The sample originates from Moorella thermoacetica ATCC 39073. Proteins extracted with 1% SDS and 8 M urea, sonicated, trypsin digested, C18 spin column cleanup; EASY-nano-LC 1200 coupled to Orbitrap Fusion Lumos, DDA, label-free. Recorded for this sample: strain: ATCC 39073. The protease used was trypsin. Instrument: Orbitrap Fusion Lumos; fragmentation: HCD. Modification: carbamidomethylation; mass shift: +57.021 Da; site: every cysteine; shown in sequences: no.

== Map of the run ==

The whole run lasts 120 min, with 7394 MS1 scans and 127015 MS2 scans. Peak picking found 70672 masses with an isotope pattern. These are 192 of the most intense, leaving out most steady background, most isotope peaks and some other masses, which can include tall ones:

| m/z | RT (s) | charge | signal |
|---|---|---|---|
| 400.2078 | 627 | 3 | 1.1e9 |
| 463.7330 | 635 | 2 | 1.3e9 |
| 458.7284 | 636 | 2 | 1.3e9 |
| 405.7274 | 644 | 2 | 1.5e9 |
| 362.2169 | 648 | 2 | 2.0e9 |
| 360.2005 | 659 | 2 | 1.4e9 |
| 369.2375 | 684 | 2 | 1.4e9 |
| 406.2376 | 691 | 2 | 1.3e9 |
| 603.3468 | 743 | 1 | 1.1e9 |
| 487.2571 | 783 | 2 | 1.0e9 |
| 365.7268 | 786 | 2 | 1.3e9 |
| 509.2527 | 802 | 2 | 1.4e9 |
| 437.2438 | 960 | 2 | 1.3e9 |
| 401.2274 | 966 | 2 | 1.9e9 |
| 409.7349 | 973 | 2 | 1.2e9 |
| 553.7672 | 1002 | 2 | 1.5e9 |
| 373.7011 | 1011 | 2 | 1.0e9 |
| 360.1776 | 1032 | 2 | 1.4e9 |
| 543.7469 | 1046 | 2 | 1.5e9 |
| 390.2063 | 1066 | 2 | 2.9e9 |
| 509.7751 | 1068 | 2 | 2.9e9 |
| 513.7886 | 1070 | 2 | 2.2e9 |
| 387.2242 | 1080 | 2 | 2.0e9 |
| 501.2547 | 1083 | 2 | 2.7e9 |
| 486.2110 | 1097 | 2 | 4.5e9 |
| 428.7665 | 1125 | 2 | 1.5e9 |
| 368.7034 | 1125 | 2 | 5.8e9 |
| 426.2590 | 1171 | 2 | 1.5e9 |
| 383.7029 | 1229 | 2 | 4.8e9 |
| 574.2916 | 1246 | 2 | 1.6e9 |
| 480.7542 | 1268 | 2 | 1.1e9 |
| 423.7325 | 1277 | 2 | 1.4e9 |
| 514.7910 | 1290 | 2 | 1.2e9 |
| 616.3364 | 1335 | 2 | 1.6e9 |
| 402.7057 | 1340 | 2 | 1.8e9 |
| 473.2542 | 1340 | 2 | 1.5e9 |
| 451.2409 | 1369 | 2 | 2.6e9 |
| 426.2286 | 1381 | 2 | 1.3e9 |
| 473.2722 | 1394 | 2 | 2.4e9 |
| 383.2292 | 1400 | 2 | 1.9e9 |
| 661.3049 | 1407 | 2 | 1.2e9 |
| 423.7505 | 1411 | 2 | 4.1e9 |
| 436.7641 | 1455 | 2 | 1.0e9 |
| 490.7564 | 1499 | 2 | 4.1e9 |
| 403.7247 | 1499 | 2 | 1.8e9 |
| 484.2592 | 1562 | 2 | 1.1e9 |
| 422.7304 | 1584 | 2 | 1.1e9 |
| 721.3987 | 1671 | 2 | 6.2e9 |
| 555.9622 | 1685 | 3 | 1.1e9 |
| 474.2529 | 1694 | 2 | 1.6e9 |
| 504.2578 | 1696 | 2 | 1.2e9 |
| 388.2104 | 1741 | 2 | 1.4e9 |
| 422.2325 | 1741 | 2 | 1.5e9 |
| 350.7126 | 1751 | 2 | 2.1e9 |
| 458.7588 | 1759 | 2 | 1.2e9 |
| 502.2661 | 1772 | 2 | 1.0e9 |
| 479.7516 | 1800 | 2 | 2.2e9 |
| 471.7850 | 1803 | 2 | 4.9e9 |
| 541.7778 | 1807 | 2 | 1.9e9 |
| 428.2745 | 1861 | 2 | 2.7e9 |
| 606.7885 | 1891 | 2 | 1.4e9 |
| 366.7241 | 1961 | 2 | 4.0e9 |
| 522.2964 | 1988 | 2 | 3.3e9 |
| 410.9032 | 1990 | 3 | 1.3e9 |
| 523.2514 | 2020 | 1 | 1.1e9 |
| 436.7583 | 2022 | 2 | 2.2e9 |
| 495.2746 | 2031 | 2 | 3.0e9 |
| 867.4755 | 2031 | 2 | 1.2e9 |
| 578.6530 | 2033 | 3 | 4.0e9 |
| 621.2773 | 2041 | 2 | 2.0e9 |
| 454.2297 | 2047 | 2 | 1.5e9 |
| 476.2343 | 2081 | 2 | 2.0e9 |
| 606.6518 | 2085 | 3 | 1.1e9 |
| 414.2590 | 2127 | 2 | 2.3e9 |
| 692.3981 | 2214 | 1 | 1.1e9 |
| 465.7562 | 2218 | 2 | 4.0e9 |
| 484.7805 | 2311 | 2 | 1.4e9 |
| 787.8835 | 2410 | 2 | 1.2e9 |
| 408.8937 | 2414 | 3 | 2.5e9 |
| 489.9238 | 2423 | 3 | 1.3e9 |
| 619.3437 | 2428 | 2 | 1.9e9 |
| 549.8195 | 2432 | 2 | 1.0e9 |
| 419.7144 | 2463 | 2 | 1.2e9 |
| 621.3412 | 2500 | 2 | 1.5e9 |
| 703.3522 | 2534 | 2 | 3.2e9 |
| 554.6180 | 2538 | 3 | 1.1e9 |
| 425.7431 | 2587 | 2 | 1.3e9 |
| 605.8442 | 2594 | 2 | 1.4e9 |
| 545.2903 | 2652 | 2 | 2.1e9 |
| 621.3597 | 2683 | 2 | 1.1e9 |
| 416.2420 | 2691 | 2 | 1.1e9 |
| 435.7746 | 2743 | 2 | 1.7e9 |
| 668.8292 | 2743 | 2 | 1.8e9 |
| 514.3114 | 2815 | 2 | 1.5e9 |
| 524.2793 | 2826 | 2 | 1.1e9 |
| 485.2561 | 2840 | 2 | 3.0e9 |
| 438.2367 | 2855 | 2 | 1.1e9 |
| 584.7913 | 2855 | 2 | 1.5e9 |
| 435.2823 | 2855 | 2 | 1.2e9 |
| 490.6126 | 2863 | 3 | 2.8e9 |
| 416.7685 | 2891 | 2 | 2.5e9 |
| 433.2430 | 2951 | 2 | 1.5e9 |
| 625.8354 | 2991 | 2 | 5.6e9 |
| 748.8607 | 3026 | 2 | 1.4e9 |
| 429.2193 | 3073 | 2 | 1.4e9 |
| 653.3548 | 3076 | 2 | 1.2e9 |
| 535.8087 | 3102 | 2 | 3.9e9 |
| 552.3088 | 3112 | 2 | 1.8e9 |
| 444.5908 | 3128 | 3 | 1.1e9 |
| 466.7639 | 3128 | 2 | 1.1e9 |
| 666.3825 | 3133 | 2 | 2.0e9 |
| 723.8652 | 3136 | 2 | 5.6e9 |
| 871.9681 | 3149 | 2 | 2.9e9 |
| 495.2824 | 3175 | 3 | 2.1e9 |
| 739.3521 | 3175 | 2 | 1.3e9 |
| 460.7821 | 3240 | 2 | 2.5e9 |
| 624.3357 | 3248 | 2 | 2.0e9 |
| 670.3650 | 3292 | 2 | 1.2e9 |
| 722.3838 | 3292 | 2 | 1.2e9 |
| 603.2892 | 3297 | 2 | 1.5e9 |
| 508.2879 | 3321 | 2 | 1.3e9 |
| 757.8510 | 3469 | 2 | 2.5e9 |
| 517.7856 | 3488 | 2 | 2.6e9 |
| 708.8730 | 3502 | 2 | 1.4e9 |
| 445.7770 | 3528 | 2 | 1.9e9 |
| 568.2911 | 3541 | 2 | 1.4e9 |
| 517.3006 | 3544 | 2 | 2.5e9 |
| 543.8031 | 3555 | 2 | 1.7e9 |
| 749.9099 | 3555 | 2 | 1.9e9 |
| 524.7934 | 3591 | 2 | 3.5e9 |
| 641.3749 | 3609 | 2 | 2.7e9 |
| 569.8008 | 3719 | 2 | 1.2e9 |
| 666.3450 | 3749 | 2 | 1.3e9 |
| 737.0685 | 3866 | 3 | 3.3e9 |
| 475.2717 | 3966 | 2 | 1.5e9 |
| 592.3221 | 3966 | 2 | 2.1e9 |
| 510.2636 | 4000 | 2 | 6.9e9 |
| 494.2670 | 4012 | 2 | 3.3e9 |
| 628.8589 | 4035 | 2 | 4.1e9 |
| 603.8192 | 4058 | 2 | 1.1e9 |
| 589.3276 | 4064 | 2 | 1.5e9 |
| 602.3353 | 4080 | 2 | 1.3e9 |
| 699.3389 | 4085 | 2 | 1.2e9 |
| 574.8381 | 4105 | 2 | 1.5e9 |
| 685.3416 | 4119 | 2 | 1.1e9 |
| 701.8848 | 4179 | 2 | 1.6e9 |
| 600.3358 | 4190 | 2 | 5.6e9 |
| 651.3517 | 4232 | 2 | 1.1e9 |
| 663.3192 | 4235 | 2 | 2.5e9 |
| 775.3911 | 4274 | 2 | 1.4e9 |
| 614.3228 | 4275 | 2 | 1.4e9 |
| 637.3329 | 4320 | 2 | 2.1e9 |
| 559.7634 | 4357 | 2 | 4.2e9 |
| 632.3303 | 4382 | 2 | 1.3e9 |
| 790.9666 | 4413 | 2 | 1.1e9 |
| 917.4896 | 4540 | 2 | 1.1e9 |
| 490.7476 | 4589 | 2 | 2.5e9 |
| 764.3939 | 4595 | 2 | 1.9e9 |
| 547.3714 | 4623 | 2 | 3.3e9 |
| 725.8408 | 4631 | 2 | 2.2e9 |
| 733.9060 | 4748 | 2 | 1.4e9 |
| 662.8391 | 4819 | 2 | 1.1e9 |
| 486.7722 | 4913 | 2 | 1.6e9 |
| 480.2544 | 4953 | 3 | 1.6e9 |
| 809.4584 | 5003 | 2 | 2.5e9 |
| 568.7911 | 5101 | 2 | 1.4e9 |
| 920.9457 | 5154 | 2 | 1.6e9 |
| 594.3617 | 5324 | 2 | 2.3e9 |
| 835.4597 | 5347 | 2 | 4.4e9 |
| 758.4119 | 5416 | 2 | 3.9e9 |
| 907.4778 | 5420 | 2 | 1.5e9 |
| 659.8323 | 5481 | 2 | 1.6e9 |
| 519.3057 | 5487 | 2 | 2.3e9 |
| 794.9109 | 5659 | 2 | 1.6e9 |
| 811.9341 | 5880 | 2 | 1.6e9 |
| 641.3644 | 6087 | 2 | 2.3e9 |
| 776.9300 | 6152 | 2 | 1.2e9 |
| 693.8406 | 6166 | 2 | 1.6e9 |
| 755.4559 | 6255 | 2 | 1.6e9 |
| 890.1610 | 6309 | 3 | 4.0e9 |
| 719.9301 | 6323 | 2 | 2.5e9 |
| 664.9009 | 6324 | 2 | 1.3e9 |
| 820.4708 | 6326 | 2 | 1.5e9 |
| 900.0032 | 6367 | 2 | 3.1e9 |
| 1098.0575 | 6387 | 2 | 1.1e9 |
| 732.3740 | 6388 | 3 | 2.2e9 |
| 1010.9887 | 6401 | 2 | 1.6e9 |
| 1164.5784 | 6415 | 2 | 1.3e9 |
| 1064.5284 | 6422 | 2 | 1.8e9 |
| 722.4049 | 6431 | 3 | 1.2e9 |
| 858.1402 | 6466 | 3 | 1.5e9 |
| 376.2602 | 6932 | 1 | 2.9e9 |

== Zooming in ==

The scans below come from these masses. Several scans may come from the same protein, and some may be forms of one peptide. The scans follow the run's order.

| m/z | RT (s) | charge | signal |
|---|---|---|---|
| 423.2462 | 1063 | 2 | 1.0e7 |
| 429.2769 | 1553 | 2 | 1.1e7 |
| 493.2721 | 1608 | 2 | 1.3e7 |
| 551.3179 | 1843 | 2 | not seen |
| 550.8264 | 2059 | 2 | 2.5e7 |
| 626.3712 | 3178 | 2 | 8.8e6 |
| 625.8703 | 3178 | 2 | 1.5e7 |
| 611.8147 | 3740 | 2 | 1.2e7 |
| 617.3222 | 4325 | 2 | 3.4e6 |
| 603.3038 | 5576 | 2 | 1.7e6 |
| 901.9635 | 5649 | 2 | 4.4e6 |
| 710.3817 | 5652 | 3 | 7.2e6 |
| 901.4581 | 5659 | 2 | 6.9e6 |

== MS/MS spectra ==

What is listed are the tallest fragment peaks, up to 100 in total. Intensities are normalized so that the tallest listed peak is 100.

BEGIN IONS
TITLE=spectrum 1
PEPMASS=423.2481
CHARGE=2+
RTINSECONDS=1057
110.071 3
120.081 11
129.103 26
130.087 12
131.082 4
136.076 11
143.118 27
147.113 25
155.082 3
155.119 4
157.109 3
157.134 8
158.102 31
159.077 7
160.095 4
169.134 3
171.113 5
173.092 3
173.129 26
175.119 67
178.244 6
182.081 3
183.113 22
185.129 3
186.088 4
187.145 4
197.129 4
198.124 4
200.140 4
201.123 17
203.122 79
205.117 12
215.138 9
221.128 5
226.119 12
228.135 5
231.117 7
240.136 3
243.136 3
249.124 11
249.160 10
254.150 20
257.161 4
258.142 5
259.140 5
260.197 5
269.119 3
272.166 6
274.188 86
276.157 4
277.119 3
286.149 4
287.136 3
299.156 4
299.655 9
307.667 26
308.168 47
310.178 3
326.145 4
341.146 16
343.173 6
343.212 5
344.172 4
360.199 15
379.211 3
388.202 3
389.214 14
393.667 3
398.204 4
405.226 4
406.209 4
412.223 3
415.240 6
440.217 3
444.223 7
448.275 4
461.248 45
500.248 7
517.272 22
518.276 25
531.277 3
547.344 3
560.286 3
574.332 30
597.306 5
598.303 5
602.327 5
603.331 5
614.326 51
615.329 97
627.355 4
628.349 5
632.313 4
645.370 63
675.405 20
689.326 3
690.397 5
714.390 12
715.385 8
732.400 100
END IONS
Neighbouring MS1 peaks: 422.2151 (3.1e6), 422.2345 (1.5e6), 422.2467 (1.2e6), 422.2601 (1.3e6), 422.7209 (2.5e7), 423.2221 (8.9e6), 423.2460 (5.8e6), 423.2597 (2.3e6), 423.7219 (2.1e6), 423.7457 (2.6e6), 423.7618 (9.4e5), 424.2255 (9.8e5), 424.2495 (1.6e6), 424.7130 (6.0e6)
Peak assignments: y(1) +R 175.119, y(3) +GQ 360.199, y(4) +T 461.248, y(5) +L 574.332, y(6) +A 645.370, y(7) +S 732.400, b(2) +IS 201.123, y(1)-H2O 157.109, y(2)-NH3 286.149, y(3)-NH3 343.173, y(4)-NH3 444.223, y(6)-H2O 627.355, y(6)-NH3 628.349, y(7)-H2O 714.390, b(2)-H2O 183.113, b(3)-H2O 254.150, a(2) 173.129, internal TGQ 287.136
Suggested sequence: ISALTGQR - 99%
Protein: GTPase Der (der, Q2RIV4)

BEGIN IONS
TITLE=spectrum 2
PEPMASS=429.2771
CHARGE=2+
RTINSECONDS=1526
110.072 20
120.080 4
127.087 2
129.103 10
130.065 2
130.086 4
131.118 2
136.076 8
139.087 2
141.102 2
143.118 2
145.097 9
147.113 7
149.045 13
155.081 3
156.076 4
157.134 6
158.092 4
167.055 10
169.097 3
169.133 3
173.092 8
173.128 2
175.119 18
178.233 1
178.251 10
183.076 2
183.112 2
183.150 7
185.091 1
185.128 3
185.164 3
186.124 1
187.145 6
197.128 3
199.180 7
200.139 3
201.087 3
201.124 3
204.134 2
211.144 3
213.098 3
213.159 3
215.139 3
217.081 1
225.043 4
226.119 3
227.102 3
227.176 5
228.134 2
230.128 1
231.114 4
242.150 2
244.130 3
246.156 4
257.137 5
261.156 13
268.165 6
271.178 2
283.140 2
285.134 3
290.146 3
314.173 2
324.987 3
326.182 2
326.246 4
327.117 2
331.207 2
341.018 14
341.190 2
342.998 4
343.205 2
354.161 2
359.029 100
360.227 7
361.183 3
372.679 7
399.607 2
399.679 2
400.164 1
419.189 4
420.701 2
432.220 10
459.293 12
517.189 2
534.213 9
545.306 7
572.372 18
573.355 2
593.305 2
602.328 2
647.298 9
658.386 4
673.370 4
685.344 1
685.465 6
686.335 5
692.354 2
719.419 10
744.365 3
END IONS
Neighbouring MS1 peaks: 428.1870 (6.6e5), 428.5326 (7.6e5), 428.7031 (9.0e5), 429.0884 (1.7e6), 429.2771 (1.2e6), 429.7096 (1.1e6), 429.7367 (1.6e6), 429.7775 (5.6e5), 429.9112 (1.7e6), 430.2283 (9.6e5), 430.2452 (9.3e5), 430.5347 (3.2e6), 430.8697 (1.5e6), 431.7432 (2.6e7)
Peak assignments: y(1) +K 147.113, y(2) +N 261.156, y(3) +V 360.227, y(4) +V 459.293, y(5) +I 572.372, y(6) +I 685.465, b(2) +AT 173.092, y(1)-H2O 129.103, y(1)-NH3 130.086, y(2)-NH3 244.130, b(2)-H2O 155.081, b(3)-H2O 268.165, a(2) 145.097
Suggested sequence: ATIIVVNK - 99%
Protein: GTPase Der (der, Q2RIV4)
Further peaks fit a co-eluting peptide: EALLAADR/2 at m/z 429.74, with y(1) 175.119, b(2) 201.087, y(2) 290.146, b(3) 314.173, y(3) 361.183, y(4) 432.220, y(5) 545.306, y(6) 658.386

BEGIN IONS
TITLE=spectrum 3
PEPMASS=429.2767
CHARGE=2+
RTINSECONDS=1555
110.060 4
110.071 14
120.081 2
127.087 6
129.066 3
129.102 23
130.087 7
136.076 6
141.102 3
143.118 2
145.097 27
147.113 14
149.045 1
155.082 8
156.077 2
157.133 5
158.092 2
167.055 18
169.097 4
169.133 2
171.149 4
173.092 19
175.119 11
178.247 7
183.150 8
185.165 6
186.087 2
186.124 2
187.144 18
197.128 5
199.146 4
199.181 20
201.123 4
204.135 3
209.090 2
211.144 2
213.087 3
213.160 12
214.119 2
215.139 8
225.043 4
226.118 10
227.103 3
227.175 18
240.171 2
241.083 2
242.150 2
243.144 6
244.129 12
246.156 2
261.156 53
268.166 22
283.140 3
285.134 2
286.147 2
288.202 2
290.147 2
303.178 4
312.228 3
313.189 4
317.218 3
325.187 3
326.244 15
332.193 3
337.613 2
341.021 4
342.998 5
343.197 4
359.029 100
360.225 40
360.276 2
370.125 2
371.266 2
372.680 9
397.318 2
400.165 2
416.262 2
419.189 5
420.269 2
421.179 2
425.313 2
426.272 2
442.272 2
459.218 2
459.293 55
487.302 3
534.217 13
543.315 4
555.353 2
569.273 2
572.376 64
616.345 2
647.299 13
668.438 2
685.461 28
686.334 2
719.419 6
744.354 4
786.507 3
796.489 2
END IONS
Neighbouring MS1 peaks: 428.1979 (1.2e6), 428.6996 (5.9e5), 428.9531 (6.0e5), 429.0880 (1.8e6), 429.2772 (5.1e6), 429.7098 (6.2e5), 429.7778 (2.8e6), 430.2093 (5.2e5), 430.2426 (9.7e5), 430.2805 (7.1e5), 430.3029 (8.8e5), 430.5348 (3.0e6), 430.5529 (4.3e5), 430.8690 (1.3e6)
The same precursor as scan 2 and at about the same time. The peaks in common include that scan's b(2), y(1), y(2), y(3), y(4), y(5) and y(6).
Peak assignments: y(1) +K 147.113, y(2) +N 261.156, y(3) +V 360.225, y(4) +V 459.293, y(5) +I 572.376, y(6) +I 685.461, y(7) +T 786.507, b(2) +AT 173.092, y(1)-H2O 129.102, y(1)-NH3 130.087, y(2)-H2O 243.144, y(2)-NH3 244.129, y(3)-NH3 343.197, y(5)-NH3 555.353, y(6)-NH3 668.438, b(2)-H2O 155.082, b(3)-H2O 268.166, a(2) 145.097, p-H2O^2 420.269, internal VV-CO 171.149, internal IV-CO 185.165, internal VN-CO 186.124, internal TI-CO 187.144, internal TI-H2O 197.128, internal VV 199.146, internal II-CO 199.181, internal IV 213.160, internal VN 214.119, internal TI 215.139, internal II 227.175, internal IVV 312.228, internal VVN 313.189, internal IIV 326.244, internal IIVV 425.313, internal IVVN 426.272
Suggested sequence: ATIIVVNK - 99%
Protein: GTPase Der (der, Q2RIV4)

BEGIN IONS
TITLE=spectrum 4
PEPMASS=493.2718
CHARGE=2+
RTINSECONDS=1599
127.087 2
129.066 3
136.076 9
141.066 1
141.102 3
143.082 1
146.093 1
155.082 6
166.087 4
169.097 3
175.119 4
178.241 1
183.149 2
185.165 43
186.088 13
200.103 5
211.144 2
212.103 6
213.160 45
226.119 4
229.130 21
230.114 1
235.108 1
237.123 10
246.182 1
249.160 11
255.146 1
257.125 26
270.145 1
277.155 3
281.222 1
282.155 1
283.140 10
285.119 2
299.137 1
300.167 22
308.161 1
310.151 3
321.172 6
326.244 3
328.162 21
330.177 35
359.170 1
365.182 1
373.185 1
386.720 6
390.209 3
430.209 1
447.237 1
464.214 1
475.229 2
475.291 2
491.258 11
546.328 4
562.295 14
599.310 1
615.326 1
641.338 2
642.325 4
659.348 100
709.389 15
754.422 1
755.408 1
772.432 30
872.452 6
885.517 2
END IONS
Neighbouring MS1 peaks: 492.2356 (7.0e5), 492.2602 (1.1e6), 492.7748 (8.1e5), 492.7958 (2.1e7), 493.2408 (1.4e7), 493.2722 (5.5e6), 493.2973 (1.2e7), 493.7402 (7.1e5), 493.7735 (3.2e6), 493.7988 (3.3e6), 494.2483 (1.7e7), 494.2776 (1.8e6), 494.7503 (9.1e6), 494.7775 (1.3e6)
Peak assignments: y(2) +VK 246.182, y(4) +TQ 475.291, y(5) +A 546.328, y(6) +Y 709.389, y(7) +Y 872.452, b(2) +IY 277.155, a(2) 249.160, imm Y 136.076
Suggested sequence: IYYATQVK - 90%
Protein: GTPase Der (der, Q2RIV4)
Further peaks fit a co-eluting peptide: VILPATSQR/2 at m/z 492.80, with y(1) 175.119, b(2) 213.160, b(3) 326.244, y(3) 390.209, y(4) 491.258, y(5) 562.295, y(6) 659.348, y(7) 772.432, y(8) 885.517

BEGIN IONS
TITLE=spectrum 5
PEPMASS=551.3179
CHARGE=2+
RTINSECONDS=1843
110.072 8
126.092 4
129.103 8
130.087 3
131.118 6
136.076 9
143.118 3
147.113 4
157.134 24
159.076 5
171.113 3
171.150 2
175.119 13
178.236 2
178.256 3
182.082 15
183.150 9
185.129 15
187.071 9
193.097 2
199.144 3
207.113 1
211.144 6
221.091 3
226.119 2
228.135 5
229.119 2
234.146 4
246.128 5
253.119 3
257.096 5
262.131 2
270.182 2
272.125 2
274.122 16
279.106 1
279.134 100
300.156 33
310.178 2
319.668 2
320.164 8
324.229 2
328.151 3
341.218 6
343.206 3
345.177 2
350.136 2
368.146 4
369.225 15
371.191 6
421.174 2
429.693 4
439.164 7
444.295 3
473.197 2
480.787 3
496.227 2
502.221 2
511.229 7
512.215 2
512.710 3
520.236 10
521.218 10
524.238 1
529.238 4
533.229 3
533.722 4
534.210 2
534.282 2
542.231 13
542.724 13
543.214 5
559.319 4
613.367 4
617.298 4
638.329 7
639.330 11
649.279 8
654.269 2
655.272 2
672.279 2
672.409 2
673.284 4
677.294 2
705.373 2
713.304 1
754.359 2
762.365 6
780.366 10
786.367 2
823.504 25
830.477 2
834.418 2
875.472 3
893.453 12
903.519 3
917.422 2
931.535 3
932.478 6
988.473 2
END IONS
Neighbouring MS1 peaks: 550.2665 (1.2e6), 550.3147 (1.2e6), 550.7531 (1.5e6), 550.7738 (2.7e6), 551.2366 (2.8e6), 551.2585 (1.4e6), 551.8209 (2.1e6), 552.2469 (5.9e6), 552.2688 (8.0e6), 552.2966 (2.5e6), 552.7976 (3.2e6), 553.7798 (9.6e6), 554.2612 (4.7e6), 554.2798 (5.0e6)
Peak assignments: y(1) +R 175.119, y(4) +AVV 444.295, y(5) +N[Deamidated] 559.319, y(6) +L 672.409, y(8) +GT 830.477, y(9) +T 931.535, b(2) +VA 171.113, a(2) 143.118
Suggested sequence: VATGTLN[Deamidated]AVVR - 65%
Protein: GTPase Der (der, Q2RIV4), if the peptide is right

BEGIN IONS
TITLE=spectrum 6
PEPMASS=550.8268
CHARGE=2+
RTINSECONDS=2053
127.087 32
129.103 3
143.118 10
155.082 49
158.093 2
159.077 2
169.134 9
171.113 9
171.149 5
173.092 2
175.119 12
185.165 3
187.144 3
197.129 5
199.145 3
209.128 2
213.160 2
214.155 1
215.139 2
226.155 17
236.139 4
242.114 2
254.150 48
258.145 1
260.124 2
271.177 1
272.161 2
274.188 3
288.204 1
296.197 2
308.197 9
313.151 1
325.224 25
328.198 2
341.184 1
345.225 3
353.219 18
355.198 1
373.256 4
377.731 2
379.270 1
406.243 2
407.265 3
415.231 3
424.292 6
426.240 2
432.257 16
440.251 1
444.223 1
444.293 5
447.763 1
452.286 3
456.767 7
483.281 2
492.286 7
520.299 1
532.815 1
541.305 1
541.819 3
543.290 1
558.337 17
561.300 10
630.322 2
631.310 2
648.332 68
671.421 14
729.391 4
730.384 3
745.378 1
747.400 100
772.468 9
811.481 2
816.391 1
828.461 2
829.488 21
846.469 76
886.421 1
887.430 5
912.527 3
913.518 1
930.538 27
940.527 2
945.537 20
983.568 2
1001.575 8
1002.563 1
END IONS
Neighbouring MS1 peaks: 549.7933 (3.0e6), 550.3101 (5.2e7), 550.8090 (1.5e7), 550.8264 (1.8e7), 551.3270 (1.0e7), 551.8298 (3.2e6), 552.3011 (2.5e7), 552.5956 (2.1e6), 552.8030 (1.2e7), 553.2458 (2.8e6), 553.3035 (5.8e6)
Peak assignments: y(1) +R 175.119, y(2) +V 274.188, y(3) +V 373.256, y(4) +A 444.293, y(5) +N 558.337, y(6) +L 671.421, y(7) +T 772.468, y(8) +G 829.488, y(9) +T 930.538, y(10) +A 1001.575, b(2) +VA 171.113, b(3) +T 272.161, y(1)-NH3 158.093, y(5)-NH3 541.305, y(7)-H2O^2 377.731, y(8)-H2O 811.481, y(8)-H2O^2 406.243, y(9)-H2O 912.527, y(9)-NH3 913.518, y(9)-H2O^2 456.767, y(10)-H2O 983.568, y(10)-H2O^2 492.286, b(3)-H2O 254.150, a(2) 143.118, p-H2O^2 541.819, internal TGT-H2O 242.114, internal TGT 260.124
Suggested sequence: VATGTLNAVVR - 99%
Protein: GTPase Der (der, Q2RIV4)
Further peaks fit a co-eluting peptide: GPVVVSESGIR/2 at m/z 550.31, with b(2) 155.082, y(2) 288.204, y(3) 345.225, b(4) 353.219, y(4) 432.257, b(5) 452.286, y(5) 561.300, y(6) 648.332, y(7) 747.400, y(8) 846.469, y(9) 945.537

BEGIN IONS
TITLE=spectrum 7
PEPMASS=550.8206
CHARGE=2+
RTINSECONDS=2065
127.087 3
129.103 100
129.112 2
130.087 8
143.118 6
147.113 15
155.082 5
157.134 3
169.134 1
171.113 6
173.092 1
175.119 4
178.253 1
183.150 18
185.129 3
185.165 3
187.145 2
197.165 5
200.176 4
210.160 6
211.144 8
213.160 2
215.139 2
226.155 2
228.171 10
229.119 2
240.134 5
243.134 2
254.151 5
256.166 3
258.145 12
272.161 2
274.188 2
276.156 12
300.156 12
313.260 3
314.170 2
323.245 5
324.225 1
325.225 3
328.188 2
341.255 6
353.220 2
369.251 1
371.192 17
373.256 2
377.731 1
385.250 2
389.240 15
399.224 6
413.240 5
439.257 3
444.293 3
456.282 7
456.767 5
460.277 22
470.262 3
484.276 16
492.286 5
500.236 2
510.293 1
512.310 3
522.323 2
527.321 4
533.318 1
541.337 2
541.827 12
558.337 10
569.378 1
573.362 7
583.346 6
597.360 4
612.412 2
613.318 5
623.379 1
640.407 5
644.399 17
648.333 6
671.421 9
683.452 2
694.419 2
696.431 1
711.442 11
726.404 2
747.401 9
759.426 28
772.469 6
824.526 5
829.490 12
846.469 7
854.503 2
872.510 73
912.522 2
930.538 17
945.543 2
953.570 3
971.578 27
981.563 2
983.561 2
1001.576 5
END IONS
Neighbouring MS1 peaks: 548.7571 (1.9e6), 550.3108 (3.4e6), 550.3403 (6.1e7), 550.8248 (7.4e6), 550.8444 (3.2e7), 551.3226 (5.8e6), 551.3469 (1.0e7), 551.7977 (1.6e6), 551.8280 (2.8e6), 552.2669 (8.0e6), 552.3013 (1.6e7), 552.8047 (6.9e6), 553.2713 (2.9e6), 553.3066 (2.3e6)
The same precursor as scan 6 and at about the same time. Recurring here: that scan's y(3), y(4), y(5), y(6), y(7), y(8), y(9) and y(10).
Peak assignments: y(1) +R 175.119, y(2) +V 274.188, y(3) +V 373.256, y(4) +A 444.293, y(5) +N 558.337, y(6) +L 671.421, y(7) +T 772.469, y(8) +G 829.490, y(9) +T 930.538, y(10) +A 1001.576, b(2) +VA 171.113, b(3) +T 272.161, y(7)-H2O^2 377.731, y(9)-H2O 912.522, y(9)-H2O^2 456.767, y(10)-H2O 983.561, y(10)-H2O^2 492.286, b(3)-H2O 254.151, a(2) 143.118
Suggested sequence: VATGTLNAVVR - 90%
Protein: GTPase Der (der, Q2RIV4)
Further peaks fit a co-eluting peptide: KVIDAIALEK/2 at m/z 550.34, with y(1) 147.113, b(2) 228.171, y(2) 276.156, b(3) 341.255, y(3) 389.240, b(4) 456.282, y(4) 460.277, b(5) 527.321, y(5) 573.362, b(6) 640.407, y(6) 644.399, b(7) 711.442, y(7) 759.426, b(8) 824.526, y(8) 872.510, b(9) 953.570, y(9) 971.578

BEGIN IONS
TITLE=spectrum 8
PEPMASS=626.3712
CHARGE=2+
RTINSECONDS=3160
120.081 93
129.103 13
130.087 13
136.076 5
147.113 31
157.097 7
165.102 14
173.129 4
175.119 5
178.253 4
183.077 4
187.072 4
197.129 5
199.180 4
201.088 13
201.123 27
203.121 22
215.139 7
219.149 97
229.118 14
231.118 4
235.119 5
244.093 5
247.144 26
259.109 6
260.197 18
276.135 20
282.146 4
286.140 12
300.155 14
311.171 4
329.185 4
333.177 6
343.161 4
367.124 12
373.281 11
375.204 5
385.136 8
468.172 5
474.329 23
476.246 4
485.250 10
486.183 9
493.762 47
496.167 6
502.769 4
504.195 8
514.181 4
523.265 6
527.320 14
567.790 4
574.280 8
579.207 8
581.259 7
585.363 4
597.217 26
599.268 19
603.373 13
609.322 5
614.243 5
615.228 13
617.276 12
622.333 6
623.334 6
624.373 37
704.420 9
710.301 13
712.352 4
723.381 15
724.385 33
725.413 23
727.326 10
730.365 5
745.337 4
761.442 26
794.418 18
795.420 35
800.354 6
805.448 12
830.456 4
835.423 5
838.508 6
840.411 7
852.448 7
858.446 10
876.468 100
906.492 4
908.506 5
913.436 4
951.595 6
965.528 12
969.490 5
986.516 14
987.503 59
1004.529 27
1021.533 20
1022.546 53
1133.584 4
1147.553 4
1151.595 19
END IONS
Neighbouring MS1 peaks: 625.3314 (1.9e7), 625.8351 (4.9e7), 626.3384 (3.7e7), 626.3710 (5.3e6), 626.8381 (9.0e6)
Peak assignments: y(1) +K 147.113, y(5) 527.320, y(6) +P 624.373, y(7) +T 725.413, y(8) +L 838.508, y(9) +L 951.595, b(2) +EA 201.088, b(3) +V 300.155, y(1)-H2O 129.103, y(1)-NH3 130.087, b(2)-H2O 183.077, b(3)-H2O 282.146
Suggested sequence: EAVLLTPPPSVK via the M+1 peak - 90%
Protein: GTPase Der (der, Q2RIV4)

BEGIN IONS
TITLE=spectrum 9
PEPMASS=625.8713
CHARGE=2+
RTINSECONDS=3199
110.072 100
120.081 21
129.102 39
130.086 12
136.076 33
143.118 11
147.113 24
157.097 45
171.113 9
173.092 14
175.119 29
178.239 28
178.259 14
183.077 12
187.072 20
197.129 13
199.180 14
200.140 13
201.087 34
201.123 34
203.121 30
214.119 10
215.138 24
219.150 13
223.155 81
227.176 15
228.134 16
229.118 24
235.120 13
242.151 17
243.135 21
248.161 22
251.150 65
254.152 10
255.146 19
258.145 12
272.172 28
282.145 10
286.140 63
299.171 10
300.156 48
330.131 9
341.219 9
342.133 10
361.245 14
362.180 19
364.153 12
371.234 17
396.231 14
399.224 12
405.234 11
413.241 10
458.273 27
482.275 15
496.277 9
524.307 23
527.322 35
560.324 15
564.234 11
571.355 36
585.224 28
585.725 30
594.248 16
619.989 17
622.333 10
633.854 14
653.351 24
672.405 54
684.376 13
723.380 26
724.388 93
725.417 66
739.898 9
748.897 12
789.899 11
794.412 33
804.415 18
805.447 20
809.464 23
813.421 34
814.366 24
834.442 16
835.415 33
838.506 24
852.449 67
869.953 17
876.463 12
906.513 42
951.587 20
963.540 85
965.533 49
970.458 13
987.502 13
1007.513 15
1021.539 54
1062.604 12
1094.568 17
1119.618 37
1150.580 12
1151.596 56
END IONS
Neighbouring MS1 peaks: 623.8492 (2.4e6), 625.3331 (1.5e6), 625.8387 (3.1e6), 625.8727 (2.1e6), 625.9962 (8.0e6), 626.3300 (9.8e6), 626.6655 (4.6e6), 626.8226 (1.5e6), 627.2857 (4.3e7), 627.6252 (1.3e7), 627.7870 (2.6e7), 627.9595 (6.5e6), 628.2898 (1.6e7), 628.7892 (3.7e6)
Peak assignments: y(1) +K 147.113, y(5) 527.322, y(7) +TP 725.417, y(8) +L 838.506, y(9) +L 951.587, b(2) +EA 201.087, b(3) +V 300.156, b(4) +L 413.241, y(1)-H2O 129.102, y(1)-NH3 130.086, b(2)-H2O 183.077, b(3)-H2O 282.145, a(2) 173.092
Suggested sequence: EAVLLTPPPSVK - 90%
Protein: GTPase Der (der, Q2RIV4)
Further peaks fit a co-eluting peptide: VGELQAEYLTK/2 at m/z 625.84, with b(2) 157.097, y(2) 248.161, b(3) 286.140, y(3) 361.245, b(4) 399.224, y(4) 524.307, y(5) 653.351, y(6) 724.388, y(7) 852.449, y(8) 965.533, y(9) 1094.568, y(10) 1151.596

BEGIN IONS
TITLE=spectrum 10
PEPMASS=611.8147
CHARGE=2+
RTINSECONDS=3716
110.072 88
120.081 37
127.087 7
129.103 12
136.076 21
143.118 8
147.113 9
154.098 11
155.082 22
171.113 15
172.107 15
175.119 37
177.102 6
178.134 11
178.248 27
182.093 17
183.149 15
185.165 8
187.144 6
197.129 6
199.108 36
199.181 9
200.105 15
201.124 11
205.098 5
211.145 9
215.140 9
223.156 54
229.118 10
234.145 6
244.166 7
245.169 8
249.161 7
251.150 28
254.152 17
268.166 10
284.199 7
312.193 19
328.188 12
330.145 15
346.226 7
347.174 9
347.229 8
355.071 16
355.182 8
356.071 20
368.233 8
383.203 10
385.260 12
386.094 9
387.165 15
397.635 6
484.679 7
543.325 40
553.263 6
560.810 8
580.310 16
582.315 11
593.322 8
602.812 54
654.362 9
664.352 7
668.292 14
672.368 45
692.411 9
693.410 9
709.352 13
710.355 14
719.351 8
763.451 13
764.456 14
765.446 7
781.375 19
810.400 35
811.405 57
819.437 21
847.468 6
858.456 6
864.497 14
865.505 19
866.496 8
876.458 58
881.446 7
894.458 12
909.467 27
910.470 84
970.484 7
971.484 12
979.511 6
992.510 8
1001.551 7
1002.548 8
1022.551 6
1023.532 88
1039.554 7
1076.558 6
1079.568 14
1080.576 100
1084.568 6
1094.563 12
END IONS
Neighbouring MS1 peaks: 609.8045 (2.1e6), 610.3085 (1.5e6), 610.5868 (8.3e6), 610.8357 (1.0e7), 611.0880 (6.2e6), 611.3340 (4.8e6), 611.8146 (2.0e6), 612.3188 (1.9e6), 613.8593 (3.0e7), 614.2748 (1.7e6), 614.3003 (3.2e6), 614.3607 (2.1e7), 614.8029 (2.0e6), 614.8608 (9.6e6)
Peak assignments: y(1) +R 175.119, y(3) +PI 385.260, y(5) +GT 543.325, y(6) +E 672.368, y(7) +F 819.437, y(8) +G 876.458, y(9) +F 1023.532, y(10) +A 1094.563, b(2) +QA 200.105, b(3) +F 347.174, y(3)-NH3 368.233, y(6)-H2O 654.362, y(10)-H2O 1076.558, b(2)-H2O 182.093, b(3)-NH3 330.145, b(4)-NH3 387.165, a(2) 172.107, p-H2O^2 602.812, internal TPI 312.193, imm F 120.081
Suggested sequence: QAFGFEGTPIR - 99%
Protein: GTPase Der (der, Q2RIV4)
Further peaks fit a co-eluting peptide: HIITSSIEHHAVLHTAQYLLR/4 at m/z 610.59, with b(2) 251.150, y(5) 692.411, y(6) 763.451, y(7) 864.497, y(8) 1001.551

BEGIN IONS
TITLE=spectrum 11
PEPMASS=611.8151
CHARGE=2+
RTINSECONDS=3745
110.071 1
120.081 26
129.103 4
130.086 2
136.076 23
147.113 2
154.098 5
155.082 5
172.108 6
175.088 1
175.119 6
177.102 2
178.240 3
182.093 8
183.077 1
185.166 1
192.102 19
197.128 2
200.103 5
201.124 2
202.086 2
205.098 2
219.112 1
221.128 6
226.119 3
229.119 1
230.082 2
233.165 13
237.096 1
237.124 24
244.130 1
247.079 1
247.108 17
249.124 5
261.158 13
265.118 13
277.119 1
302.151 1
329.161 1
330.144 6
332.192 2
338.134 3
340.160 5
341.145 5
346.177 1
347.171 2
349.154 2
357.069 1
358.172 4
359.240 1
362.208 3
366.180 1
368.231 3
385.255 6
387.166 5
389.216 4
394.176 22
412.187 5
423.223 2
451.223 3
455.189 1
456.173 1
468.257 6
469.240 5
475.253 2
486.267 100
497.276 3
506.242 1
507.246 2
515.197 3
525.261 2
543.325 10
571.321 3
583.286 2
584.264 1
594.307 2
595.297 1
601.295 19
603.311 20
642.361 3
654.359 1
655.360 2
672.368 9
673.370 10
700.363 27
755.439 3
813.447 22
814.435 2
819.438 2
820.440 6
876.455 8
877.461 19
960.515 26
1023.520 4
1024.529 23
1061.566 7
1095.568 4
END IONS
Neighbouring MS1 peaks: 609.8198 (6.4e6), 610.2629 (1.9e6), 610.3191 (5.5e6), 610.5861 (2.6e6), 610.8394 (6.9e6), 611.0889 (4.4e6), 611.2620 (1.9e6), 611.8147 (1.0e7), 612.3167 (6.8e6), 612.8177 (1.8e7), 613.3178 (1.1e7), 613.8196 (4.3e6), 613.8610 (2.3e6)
Same precursor as scan 10 and at about the same time. Shared peaks include scan 10's b(3), y(1), y(3), y(5), y(6), y(7), y(8) and y(9).
Peak assignments: y(1) +R 175.119, y(3) +PI 385.255, y(5) +GT 543.325, y(6) +E 672.368, y(7) +F 819.438, y(8) +G 876.455, y(9) +F 1023.520, b(2) +QA 200.103, b(3) +F 347.171, y(3)-NH3 368.231, y(6)-H2O 654.359, b(2)-H2O 182.093, b(2)-NH3 183.077, b(3)-H2O 329.161, b(3)-NH3 330.144, b(4)-NH3 387.166, a(2) 172.108, imm F 120.081
Suggested sequence: QAFGFEGTPIR - 99%
Protein: GTPase Der (der, Q2RIV4)

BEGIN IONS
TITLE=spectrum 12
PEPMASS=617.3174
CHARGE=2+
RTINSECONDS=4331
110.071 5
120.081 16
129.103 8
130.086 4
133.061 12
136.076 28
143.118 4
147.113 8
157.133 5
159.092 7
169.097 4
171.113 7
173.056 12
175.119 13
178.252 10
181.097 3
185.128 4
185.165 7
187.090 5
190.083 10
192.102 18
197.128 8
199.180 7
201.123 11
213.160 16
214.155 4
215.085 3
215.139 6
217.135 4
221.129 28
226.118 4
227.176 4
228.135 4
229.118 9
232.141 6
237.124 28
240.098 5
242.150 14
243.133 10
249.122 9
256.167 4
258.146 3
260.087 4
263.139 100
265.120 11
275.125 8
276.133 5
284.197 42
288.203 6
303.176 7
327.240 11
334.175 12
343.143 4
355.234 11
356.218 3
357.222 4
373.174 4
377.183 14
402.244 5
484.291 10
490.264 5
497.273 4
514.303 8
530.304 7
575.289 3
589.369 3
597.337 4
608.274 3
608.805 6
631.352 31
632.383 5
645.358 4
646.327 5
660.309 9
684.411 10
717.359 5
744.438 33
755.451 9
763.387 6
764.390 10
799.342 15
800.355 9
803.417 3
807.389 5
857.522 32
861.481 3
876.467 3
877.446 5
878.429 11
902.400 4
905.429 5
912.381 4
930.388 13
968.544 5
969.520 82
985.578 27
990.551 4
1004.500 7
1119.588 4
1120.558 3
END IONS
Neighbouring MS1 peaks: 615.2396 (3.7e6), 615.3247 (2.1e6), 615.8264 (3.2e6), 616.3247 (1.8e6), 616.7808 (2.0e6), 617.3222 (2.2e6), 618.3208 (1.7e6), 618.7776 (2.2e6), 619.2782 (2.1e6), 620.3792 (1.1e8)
Peak assignments: none made
Suggested sequence: unknown

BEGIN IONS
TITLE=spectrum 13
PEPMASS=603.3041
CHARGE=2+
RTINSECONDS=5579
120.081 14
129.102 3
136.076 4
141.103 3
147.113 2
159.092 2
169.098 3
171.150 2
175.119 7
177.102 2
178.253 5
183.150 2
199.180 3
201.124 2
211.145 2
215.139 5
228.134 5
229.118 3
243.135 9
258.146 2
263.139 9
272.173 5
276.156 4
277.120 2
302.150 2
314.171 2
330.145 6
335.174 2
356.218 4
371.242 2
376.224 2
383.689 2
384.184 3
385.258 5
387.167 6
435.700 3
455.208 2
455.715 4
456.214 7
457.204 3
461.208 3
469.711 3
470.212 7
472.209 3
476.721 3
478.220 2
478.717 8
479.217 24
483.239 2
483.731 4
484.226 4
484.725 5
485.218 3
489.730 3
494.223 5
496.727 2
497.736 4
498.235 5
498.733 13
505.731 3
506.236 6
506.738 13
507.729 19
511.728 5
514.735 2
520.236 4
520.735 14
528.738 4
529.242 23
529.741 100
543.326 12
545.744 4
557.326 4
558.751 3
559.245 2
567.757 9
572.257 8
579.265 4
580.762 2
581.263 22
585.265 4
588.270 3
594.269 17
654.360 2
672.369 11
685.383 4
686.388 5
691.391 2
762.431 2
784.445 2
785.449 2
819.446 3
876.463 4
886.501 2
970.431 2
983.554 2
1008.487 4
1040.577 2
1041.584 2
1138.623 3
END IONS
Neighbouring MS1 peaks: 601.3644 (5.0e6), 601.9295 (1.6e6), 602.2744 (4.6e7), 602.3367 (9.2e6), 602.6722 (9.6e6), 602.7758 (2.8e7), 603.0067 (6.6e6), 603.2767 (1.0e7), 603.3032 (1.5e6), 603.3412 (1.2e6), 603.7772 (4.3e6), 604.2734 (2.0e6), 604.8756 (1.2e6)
Compared with scan 10, the neutral mass is about 17.02 Da lighter. The peaks in common include scan 10's y(1), y(3), y(5), y(6) and y(8). Moved by the same mass: scan 10's b(3) to 330.145.
Peak assignments: y(1) +R 175.119, y(3) +PI 385.258, y(5) +GT 543.326, y(6) +E 672.369, y(8) +GF 876.463, b(3) +[Gln->pyro-Glu]-QAF 330.145, b(4) +G 387.167, y(6)-H2O 654.360, a(3) 302.150, imm F 120.081
Suggested sequence: [Gln->pyro-Glu]-QAFGFEGTPIR - 90%
Protein: GTPase Der (der, Q2RIV4)

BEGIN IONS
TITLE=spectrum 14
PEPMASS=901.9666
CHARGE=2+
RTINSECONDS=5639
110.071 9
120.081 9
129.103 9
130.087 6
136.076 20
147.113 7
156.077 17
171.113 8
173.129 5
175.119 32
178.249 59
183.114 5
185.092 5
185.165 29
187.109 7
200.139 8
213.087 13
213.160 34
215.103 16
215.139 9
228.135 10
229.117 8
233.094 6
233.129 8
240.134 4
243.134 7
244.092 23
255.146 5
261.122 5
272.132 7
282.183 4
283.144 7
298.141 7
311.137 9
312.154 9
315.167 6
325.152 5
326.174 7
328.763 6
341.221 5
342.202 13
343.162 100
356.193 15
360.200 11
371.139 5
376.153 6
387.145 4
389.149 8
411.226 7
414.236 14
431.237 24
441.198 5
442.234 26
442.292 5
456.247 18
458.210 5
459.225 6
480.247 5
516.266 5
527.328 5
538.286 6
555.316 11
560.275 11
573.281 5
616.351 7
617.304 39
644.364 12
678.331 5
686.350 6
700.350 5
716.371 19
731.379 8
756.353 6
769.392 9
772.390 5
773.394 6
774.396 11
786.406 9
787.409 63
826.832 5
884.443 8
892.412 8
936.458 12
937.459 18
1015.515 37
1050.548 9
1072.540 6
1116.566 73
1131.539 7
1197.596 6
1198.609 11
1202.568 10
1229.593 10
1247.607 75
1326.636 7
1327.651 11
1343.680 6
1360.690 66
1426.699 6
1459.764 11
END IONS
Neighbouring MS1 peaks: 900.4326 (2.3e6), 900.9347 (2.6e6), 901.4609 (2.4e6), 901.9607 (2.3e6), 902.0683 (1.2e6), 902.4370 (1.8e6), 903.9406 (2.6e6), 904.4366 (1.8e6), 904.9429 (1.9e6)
Peak assignments: y(1) +R 175.119, y(3) +AN 360.200, y(4) +A 431.237, y(5) +E 560.275, y(6) +G 617.304, y(7) +V 716.371, y(11) 1116.566, y(12) +M 1247.607, y(13) +L 1360.690, y(14) +V 1459.764, b(2) +VD 215.103, b(3) +Q 343.162, b(4) +V 442.234, b(5) +L 555.316, b(6) +M 686.350, b(7) +T 787.409, b(9) +ID 1015.515, y(2)-NH3 272.132, y(12)-H2O 1229.593, y(13)-NH3 1343.680, b(3)-H2O 325.152, b(5)-NH3 538.286, b(7)-H2O 769.392, a(2) 187.109, a(3) 315.167, a(4) 414.236, internal AV 171.113, internal VL-CO 185.165, internal QV-CO 200.139, internal VL 213.160, internal TI 215.139, internal QV 228.135, internal ID 229.117, internal MT 233.094, internal DQ 244.092, internal QVL 341.221, internal DQVL 456.247
Suggested sequence: VDQVLMTIDAVGEAANR via the M+1 peak - 99%
Protein: GTPase Der (der, Q2RIV4)

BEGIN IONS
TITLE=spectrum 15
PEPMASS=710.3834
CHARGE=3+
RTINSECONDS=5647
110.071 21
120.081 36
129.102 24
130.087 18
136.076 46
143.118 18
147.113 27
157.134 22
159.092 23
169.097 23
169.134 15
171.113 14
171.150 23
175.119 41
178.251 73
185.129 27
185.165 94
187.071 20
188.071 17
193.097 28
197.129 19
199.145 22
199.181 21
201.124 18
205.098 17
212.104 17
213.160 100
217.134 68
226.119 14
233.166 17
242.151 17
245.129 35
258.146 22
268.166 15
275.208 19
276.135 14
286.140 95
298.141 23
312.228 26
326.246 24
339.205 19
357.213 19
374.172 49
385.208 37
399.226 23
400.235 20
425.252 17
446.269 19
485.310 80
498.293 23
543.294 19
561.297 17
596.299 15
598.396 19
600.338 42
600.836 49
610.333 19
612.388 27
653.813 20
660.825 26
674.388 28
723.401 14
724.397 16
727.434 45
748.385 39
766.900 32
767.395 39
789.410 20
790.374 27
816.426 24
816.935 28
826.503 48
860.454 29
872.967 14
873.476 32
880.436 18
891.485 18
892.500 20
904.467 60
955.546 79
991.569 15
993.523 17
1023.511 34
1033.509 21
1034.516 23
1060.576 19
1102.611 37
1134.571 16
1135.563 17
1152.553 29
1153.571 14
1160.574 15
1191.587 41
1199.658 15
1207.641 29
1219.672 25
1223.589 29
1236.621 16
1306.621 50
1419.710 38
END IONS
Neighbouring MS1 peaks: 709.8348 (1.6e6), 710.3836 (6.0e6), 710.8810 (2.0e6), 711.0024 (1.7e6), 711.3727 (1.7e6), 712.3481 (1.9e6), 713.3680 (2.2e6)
Peak assignments: y(1) +K 147.113, y(2) +K 275.208, y(6) 748.385, y(8) +GV 904.467, y(9) +E 1033.509, y(10) +T 1134.571, y(11) +G 1191.587, y(11)^2 596.299, y(12) +D 1306.621, y(12)^2 653.813, y(13) +L 1419.710, y(14)^2 +I 766.900, y(15)^2 +V 816.426, y(16)^2 +L 872.967, b(2) +AD 187.071, b(3) +V 286.140, b(4) +V 385.208, b(5) +L 498.293, y(1)-H2O 129.102, y(1)-NH3 130.087, b(12)-H2O 1207.641, a(3) 258.146, a(4) 357.213, internal VVL 312.228, internal LVI 326.246, internal ILDG 399.226, y(14)^2+i 767.395, y(9)+i 1034.516
Suggested sequence: ADVVLVILDGTEGVTEQDKK - 99%
Protein: GTPase Der (der, Q2RIV4)

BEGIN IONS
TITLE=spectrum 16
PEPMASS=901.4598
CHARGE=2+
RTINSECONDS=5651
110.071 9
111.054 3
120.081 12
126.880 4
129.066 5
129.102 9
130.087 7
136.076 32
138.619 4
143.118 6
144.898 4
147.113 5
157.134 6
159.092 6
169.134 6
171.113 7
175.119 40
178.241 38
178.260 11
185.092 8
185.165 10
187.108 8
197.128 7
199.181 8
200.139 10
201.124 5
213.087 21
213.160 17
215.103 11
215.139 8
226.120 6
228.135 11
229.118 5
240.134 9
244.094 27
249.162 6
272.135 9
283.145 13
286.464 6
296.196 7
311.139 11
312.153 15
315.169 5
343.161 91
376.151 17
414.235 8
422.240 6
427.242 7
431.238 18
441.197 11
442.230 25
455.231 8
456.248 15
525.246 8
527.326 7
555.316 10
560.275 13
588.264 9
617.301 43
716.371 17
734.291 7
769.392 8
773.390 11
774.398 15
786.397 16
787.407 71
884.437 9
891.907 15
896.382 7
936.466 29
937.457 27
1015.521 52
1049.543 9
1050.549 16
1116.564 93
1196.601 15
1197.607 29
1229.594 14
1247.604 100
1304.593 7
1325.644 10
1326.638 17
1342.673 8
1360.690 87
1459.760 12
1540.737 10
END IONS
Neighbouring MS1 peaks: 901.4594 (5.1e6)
Peak assignments: y(1) +R 175.119, y(4) +AAN 431.238, y(5) +E 560.275, y(6) +G 617.301, y(7) +V 716.371, y(11) 1116.564, y(12) +M 1247.604, y(13) +L 1360.690, y(14) +V 1459.760, b(2) +VD 215.103, b(3) +Q 343.161, b(4) +V 442.230, b(5) +L 555.316, b(7) +MT 787.407, b(9) +ID 1015.521, y(2)-NH3 272.135, y(12)-H2O 1229.594, y(13)-H2O 1342.673, b(7)-H2O 769.392, a(2) 187.108, a(3) 315.169, a(4) 414.235, internal AV-CO 143.118, internal AV 171.113, internal VL-CO 185.165, internal TI-H2O 197.128, internal QV-CO 200.139, internal ID-CO 201.124, internal VL 213.160, internal TI 215.139, internal QV 228.135, internal ID 229.118, internal DQ 244.094, internal DQVL 456.248
Suggested sequence: VDQVLMTIDAVGEAANR - 99%
Protein: GTPase Der (der, Q2RIV4)
Further peaks fit a co-eluting peptide: YPDVEFIYGANLGADR/2 at m/z 900.43, with b(3) 376.151, y(8) 773.390, y(10) 1049.543, y(11) 1196.601, y(12) 1325.644

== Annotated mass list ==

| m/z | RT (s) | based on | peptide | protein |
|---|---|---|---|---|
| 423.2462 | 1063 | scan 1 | ISALTGQR | der |
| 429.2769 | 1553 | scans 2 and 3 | ATIIVVNK | der |
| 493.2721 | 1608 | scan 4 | IYYATQVK | der |
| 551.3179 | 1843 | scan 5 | VATGTLN[Deamidated]AVVR (uncertain) | der, if the peptide is right |
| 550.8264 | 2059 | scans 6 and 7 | VATGTLNAVVR | der |
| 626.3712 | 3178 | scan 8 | EAVLLTPPPSVK via the M+1 peak | der |
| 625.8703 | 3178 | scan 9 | EAVLLTPPPSVK | der |
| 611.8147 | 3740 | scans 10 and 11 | QAFGFEGTPIR | der |
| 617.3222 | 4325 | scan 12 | not assigned | - |
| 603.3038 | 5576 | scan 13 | [Gln->pyro-Glu]-QAFGFEGTPIR | der |
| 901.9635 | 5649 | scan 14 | VDQVLMTIDAVGEAANR via the M+1 peak | der |
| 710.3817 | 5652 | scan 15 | ADVVLVILDGTEGVTEQDKK | der |
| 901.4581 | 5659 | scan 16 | VDQVLMTIDAVGEAANR | der |

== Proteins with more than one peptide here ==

- Scans 1, 2, 3, 4, 6, 7, 8, 9, 10, 11, 13, 14, 15 and 16: 8 peptides of GTPase Der (der, Q2RIV4). These scans cover residues 258-277, 288-295, 328-352, 354-376, 382-389 and 419-429 of its 438 residues. Scan 5 may belong here too.